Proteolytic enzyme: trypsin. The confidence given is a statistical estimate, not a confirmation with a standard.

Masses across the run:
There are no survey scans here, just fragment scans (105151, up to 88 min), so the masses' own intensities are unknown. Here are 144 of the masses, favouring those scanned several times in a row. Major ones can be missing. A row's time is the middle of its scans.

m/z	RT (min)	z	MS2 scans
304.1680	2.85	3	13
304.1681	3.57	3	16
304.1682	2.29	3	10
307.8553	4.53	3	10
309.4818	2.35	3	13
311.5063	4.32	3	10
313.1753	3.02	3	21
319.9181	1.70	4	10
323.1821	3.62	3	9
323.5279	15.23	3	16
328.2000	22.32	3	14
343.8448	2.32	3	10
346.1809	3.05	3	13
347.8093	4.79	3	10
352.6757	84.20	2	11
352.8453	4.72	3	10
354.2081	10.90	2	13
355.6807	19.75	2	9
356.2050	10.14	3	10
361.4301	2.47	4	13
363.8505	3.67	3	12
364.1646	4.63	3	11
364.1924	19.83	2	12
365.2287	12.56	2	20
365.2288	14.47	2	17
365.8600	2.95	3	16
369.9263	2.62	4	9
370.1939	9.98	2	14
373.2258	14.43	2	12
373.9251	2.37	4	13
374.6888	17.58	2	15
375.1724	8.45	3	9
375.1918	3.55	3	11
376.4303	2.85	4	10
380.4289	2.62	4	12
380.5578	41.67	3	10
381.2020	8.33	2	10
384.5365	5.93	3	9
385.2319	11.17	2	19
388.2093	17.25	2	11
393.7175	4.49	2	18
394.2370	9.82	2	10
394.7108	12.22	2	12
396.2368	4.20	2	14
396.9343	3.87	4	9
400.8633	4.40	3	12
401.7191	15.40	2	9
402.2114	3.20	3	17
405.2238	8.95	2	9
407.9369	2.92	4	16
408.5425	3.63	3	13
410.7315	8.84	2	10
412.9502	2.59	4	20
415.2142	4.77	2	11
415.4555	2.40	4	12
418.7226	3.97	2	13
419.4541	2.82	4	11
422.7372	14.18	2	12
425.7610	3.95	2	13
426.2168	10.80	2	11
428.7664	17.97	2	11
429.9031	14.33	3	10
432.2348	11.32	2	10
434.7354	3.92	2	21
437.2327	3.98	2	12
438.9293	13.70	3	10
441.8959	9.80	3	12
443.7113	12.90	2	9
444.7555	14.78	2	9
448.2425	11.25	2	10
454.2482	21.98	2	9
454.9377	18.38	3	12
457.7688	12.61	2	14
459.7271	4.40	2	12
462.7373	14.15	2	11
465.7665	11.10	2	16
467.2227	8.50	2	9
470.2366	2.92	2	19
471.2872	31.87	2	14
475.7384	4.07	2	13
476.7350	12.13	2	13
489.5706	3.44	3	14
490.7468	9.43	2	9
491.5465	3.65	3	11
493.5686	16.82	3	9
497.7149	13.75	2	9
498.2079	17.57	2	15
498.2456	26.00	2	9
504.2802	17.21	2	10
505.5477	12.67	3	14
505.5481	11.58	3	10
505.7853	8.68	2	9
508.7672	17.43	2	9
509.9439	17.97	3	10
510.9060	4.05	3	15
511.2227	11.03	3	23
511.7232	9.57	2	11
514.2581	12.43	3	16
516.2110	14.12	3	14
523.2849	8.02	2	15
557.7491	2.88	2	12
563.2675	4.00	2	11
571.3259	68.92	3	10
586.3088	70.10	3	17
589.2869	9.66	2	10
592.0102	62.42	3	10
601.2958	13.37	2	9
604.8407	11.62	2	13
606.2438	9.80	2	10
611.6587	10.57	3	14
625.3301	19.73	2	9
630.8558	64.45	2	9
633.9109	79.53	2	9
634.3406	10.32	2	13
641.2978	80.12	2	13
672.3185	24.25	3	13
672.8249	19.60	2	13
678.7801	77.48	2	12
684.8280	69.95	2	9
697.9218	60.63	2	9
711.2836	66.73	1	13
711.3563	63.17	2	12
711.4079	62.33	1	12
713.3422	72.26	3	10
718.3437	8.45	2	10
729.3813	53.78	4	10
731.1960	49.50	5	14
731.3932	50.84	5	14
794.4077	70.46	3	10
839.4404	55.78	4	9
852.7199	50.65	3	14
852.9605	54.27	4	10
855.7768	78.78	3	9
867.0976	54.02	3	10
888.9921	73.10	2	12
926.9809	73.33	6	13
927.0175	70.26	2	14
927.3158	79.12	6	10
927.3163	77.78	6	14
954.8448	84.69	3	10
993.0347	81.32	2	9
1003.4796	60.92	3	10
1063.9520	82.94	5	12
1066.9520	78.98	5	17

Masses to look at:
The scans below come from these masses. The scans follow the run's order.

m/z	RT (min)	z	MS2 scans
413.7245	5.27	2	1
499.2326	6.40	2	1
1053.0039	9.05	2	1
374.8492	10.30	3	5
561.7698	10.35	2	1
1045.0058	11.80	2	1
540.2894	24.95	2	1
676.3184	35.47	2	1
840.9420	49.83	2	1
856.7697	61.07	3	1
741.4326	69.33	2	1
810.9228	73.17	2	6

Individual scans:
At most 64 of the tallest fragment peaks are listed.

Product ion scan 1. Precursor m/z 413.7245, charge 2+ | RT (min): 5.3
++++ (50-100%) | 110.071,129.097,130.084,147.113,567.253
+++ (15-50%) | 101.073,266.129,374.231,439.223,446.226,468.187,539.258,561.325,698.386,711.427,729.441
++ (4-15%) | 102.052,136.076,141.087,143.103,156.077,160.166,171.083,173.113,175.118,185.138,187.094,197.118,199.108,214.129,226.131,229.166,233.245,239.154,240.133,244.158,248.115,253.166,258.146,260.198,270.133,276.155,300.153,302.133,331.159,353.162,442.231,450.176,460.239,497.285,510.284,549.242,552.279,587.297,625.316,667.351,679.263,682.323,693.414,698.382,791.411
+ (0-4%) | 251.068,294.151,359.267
Peptide candidates:
1) GAHSDVIK - very strong
Assignments: Imm-H 110.071, y1 147.113, b3-H2O 248.115, y2 260.198, b3 266.129, internal SDV 302.133, b4 353.162, y3 359.267, b5-H2O 450.176, b5 468.187, a6 539.258, b6-H2O 549.242, y5 561.325, b6 567.253, y6 698.382

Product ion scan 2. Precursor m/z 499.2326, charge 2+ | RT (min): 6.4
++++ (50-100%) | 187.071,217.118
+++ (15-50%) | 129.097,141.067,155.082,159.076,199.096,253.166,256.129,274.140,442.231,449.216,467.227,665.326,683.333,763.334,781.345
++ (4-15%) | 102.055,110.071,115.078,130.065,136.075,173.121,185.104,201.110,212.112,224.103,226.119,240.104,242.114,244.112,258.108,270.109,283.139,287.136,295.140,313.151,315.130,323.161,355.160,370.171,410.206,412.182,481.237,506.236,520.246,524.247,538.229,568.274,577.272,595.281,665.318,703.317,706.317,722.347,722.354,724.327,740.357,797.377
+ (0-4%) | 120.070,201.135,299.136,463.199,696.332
Peptide candidates:
1) GEAGPSGPAGPT - very strong
Assignments: y1-H2O 102.055, internal GP 155.082, a2 159.076, b2 187.071, y2 217.118, internal GPS-H2O 224.103, internal AGP 226.119, internal GPS 242.114, y3-H2O 256.129, b3 258.108, y3 274.140, internal GPAG 283.139, a4 287.136, internal GPSG 299.136, internal AGPS 313.151, b4 315.130, internal EAGP 355.160, internal PSGPA 410.206, b5 412.182, y5 442.231, internal PSGPAG 467.227, y6-H2O 481.237, b7-H2O 538.229, y7-H2O 568.274, y8-H2O 665.326, y8 683.333, a9 696.332, b9-H2O 706.317, y9-H2O 722.347, b9 724.327, y9 740.357, b10-H2O 763.334, b10 781.345

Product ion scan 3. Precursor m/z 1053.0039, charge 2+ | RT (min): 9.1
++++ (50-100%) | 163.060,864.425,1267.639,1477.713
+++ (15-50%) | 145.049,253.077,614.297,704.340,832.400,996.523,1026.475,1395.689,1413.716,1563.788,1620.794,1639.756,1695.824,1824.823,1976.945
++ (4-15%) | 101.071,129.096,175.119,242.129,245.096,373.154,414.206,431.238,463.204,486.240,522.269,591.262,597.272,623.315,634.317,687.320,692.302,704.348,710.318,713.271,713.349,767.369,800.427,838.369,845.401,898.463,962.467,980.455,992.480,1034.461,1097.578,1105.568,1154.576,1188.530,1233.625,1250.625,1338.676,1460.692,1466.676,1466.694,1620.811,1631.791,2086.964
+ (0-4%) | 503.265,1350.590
Peptide candidates:
1) GAP[+15.9949]GADGPAGAP[+15.9949]GTP[+15.9949]GPQGIAGQR - very weak
Assignments: a2 101.071, y1 175.119, y4-NH3 414.206, y4 431.238, y13(2+) 634.317, b9-H2O 692.302, b9 710.318, b11 838.369, y22-NH3(2+) 980.455, y10 996.523, y11 1097.578, y13-NH3 1250.625, y13 1267.639, y14 1338.676, y15 1395.689, y17 1563.788, y18 1620.811, y22 1976.945

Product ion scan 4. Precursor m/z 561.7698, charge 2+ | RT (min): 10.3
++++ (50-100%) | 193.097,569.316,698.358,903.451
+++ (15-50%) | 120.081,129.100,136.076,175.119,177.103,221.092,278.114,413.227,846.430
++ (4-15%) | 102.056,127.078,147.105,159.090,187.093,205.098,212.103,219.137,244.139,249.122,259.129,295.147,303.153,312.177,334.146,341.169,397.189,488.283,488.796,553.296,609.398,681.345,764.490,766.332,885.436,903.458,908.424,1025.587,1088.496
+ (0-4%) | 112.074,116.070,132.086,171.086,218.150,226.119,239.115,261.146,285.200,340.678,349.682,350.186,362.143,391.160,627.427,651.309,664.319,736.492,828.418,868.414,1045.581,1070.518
Peptide candidates:
1) GYGFEGVTHR - very strong
Assignments: Imm-E 102.056, Imm-F 120.081, Imm-Y 136.076, y1 175.119, internal GF-CO 177.103, a2 193.097, internal GF 205.098, b2 221.092, internal TH 239.115, b3 278.114, y2 312.177, y6-H2O(2+) 340.678, y6-NH3(2+) 341.169, y6(2+) 349.682, internal GFEG 391.160, y3 413.227, y5 569.316, y6 698.358

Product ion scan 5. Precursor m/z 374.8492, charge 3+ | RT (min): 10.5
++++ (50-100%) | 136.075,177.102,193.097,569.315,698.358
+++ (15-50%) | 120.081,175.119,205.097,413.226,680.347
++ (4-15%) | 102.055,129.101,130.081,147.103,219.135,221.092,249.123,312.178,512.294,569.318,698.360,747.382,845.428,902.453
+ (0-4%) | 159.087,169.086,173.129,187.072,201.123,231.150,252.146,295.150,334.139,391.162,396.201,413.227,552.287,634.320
Same neutral mass as scan 4, at another charge and at about the same time. Shared peaks include scan 4's b2, y1, y2, y3, y5 and y6.
Peptide candidates:
1) GYGFEGVTHR - very strong
Assignments: Imm-E 102.055, Imm-F 120.081, Imm-Y 136.075, internal VT-CO 173.129, y1 175.119, internal GF-CO 177.102, internal EG 187.072, a2 193.097, internal VT 201.123, internal GF 205.097, b2 221.092, y2-NH3 295.150, y2 312.178, internal GFE 334.139, internal GFEG 391.162, y3-NH3 396.201, y3 413.226, y4 512.294, y5-NH3 552.287, y5 569.315, y6-H2O 680.347, y6 698.358, y7 845.428, y8 902.453

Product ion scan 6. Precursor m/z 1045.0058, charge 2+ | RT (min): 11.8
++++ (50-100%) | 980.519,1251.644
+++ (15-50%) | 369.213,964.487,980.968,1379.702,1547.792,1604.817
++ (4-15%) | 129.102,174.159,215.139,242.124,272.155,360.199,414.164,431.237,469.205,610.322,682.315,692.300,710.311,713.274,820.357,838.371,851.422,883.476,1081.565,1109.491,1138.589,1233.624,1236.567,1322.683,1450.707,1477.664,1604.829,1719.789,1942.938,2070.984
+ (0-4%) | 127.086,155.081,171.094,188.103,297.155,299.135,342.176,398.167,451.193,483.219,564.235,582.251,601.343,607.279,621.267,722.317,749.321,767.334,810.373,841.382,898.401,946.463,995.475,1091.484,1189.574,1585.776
Peptide candidates:
1) GAP[+15.9949]GADGPAGAP[+15.9949]GTPGPQGIAGQR - moderate
Assignments: internal GP-CO 127.086, internal GP 155.081, internal PAGA 297.155, b4 299.135, y3 360.199, internal P[+15.9949]GADG 414.164, y4 431.237, y6 601.343, b8-H2O 621.267, a9 682.315, b9-H2O 692.300, b9 710.311, b10-H2O 749.321, b10 767.334, a11 810.373, b11-H2O 820.357, b11 838.371, y19-H2O(2+) 851.422, y9 883.476, y10 980.519, y22(2+) 980.968, y11 1081.565, b14-H2O 1091.484, b14 1109.491, y12 1138.589, y13-H2O 1233.624, y13 1251.644, y14 1322.683, y15 1379.702, y17 1547.792, y18 1604.817, y22-H2O 1942.938

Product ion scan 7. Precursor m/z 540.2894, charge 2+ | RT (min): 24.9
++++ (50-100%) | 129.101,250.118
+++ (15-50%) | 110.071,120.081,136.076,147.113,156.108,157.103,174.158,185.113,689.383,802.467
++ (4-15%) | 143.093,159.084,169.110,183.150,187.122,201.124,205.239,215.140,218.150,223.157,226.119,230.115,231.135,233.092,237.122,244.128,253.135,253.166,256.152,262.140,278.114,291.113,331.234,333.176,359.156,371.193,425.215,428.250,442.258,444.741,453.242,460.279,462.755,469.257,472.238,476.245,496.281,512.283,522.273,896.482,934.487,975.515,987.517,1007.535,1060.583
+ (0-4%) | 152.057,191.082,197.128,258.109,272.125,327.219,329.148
Peptide candidates:
1) NYITQELAK - very strong
Assignments: y1-H2O 129.101, Imm-Y 136.076, y1 147.113, y2-NH3 201.124, y2 218.150, a2 250.118, b2 278.114, y3 331.234, internal TQE 359.156, internal QEL 371.193, y4 460.279, internal ITQE 472.238, y6 689.383, y7 802.467

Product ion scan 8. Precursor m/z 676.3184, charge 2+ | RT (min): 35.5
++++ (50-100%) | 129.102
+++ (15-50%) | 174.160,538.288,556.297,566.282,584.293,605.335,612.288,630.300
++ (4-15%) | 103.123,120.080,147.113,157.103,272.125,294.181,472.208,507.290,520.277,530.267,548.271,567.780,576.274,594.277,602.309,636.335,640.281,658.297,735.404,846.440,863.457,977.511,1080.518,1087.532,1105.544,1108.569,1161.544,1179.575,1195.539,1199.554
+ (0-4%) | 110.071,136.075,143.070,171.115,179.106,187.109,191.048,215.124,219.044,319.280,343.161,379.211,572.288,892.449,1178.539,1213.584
Peptide candidates:
1) GVDCNQVENVFK - very strong
Assignments: Imm-F 120.080, a2 129.102, y1 147.113, b3 272.125, y2 294.181, internal VEN 343.161, y4 507.290, y5 636.335, y6 735.404, y7-NH3 846.440, y7 863.457, y8 977.511, y9 1080.518, y10 1195.539

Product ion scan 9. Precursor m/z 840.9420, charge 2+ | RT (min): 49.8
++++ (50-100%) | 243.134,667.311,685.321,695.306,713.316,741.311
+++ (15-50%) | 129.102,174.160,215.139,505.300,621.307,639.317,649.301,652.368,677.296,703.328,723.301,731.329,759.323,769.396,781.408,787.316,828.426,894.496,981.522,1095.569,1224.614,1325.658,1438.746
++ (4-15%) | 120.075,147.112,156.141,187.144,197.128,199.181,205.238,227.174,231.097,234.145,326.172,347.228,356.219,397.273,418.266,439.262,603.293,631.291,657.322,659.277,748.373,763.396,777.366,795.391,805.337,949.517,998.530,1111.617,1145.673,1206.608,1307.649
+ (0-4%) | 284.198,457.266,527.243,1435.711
Peptide candidates:
1) LELTENSLEFSALSK - very strong
Assignments: y1-H2O 129.102, y1 147.112, a2 215.139, y2 234.145, b2 243.134, y3 347.228, b3 356.219, y4 418.266, b4 457.266, y5 505.300, y6 652.368, y7-H2O 763.396, y7 781.408, y8 894.496, y9 981.522, y10 1095.569, y11-H2O 1206.608, y11 1224.614, y12-H2O 1307.649, y12 1325.658, y13 1438.746

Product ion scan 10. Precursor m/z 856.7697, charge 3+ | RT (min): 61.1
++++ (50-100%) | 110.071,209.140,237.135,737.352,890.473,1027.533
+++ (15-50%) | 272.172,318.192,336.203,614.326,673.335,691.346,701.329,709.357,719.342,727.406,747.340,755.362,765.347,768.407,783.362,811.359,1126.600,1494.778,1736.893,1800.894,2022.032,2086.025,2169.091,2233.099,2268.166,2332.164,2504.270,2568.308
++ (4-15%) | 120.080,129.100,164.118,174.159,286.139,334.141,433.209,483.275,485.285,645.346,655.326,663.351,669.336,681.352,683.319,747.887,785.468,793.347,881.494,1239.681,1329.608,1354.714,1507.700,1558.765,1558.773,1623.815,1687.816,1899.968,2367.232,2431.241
Peptide candidates:
1) HVVFGEVLEGM[+15.9949]DIVHYIENVPR - very strong
Assignments: Imm-H 110.071, Imm-F 120.080, a2 209.140, b2 237.135, y2 272.172, internal GEV 286.139, b3-H2O 318.192, internal FGE 334.141, b3 336.203, internal VFGE 433.209, b4 483.275, y4 485.285, y5 614.326, b6 669.336, y6 727.406, b7 768.407, b8 881.494, y7 890.473, y8 1027.533, y9 1126.600, y10 1239.681, b12 1329.608, y11 1354.714, y13-CH4SO 1494.778, y13 1558.765, y14-CH4SO 1623.815, y14 1687.816, y15-CH4SO 1736.893, y15 1800.894, y16 1899.968, y18-CH4SO 2022.032, y18 2086.025, y19-CH4SO 2169.091, y19 2233.099, y20-CH4SO 2268.166, y20 2332.164, y21-CH4SO 2367.232, y21 2431.241, p 2568.308

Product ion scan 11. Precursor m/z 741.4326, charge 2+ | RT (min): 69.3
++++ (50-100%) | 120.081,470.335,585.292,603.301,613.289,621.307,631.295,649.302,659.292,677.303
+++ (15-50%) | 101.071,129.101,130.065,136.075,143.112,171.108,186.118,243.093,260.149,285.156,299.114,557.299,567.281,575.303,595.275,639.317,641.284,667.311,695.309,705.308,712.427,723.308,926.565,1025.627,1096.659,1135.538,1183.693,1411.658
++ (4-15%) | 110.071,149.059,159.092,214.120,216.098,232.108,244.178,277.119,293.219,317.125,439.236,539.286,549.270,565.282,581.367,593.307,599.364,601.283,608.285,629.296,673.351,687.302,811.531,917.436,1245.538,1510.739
Peptide candidates:
1) GLQSAVDVLEPLLK - strong
Assignments: Imm-Q 101.071, b5-H2O 439.236, y4 470.335, b6-NH3 539.286, y5-H2O 581.367, y7 811.531, y8 926.565, y9 1025.627, y10 1096.659, y11 1183.693

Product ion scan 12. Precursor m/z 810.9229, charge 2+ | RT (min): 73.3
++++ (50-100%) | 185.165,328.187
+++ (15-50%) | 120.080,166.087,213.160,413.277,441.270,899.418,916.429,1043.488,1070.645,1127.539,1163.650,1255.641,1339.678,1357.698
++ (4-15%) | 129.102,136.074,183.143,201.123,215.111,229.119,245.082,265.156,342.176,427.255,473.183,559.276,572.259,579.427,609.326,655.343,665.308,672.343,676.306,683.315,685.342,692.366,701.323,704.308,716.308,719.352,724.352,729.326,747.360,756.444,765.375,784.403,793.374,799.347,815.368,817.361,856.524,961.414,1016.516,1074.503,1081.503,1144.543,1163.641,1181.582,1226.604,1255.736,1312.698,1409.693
Peptide candidates:
1) IVDLVDELDKDTVF - very strong
Assignments: Imm-F 120.080, y1 166.087, a2 185.165, internal TV 201.123, b2 213.160, internal DL 229.119, y2 265.156, b3 328.187, a4 413.277, internal VDLV 427.255, b4 441.270, y5 609.326, y6 724.352, b7 784.403, y9 1081.503, b11 1255.641, b12-NH3 1339.678

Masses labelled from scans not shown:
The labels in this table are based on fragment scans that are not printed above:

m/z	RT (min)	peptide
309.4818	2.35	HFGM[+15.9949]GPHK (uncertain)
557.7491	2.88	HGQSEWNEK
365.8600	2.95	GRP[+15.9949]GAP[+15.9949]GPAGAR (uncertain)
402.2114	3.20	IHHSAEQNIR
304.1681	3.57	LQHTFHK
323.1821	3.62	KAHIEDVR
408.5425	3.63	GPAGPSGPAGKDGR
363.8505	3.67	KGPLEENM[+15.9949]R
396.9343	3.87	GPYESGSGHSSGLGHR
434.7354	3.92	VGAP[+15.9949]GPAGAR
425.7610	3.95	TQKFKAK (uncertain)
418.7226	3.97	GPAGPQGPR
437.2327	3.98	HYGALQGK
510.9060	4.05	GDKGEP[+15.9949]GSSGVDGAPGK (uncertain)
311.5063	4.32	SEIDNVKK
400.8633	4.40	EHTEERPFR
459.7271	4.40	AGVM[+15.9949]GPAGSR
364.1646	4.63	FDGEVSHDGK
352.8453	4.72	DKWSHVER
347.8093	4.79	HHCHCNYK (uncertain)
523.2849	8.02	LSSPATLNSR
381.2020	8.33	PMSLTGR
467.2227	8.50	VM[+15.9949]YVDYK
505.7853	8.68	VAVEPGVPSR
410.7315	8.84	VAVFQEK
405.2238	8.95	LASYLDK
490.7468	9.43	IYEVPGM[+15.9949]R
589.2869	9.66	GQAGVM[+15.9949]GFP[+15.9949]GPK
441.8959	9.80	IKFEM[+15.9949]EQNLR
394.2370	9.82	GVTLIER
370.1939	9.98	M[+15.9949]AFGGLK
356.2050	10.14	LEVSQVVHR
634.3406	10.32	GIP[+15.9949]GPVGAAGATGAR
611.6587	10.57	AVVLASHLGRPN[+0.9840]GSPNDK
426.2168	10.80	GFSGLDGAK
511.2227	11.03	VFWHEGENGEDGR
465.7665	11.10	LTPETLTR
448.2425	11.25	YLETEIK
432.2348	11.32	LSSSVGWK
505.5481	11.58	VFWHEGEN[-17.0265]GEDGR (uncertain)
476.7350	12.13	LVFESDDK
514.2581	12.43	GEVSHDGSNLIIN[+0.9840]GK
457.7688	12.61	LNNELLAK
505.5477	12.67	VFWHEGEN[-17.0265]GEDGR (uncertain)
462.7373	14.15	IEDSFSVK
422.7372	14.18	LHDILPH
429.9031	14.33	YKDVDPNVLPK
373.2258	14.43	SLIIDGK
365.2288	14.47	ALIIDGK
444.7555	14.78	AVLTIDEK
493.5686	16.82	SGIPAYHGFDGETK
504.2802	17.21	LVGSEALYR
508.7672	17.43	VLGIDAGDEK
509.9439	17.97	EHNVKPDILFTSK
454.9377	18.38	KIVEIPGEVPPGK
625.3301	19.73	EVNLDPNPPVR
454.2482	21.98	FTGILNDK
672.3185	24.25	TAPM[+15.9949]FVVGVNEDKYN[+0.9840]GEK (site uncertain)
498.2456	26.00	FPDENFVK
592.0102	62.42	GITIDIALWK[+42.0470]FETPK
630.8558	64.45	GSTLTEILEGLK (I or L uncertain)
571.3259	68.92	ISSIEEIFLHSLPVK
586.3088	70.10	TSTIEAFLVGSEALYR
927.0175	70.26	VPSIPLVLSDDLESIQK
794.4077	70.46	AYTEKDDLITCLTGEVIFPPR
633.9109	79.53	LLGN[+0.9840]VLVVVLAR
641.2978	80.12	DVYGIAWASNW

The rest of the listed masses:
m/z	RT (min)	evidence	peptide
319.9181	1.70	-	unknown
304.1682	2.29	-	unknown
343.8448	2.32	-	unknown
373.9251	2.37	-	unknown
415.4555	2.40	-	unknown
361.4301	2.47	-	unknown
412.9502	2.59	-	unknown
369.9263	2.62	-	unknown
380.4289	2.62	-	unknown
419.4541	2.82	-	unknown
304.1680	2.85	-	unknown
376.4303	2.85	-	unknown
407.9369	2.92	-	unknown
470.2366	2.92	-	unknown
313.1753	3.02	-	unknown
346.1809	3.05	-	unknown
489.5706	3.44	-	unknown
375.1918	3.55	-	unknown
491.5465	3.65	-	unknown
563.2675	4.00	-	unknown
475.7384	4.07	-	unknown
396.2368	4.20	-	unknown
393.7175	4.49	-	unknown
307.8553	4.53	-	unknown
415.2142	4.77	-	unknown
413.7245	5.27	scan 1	GAHSDVIK
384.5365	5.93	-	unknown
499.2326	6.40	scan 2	GEAGPSGPAGPT
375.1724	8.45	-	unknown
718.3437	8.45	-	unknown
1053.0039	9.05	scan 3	GAP[+15.9949]GADGPAGAP[+15.9949]GTP[+15.9949]GPQGIAGQR (only a guess)
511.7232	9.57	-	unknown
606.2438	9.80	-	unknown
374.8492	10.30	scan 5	GYGFEGVTHR
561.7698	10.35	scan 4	GYGFEGVTHR
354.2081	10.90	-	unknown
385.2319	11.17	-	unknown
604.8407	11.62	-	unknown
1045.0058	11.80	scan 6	GAP[+15.9949]GADGPAGAP[+15.9949]GTPGPQGIAGQR (uncertain)
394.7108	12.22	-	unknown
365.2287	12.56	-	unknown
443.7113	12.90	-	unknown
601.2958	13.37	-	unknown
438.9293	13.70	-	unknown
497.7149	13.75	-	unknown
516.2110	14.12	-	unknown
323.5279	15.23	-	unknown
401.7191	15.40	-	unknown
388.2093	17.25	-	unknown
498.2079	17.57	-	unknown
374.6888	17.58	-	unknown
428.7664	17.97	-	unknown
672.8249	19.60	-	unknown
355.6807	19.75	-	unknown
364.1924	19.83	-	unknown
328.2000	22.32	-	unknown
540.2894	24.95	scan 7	NYITQELAK
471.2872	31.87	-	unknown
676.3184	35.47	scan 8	GVDCNQVENVFK
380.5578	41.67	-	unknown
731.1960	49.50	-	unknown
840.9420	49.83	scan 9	LELTENSLEFSALSK
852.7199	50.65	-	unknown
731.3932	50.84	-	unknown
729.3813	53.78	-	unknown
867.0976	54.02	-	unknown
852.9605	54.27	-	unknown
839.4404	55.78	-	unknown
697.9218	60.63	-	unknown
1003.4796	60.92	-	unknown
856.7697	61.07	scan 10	HVVFGEVLEGM[+15.9949]DIVHYIENVPR
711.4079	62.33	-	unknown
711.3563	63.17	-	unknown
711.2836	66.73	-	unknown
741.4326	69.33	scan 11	GLQSAVDVLEPLLK
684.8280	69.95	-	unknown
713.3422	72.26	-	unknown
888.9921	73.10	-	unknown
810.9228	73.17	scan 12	IVDLVDELDKDTVF
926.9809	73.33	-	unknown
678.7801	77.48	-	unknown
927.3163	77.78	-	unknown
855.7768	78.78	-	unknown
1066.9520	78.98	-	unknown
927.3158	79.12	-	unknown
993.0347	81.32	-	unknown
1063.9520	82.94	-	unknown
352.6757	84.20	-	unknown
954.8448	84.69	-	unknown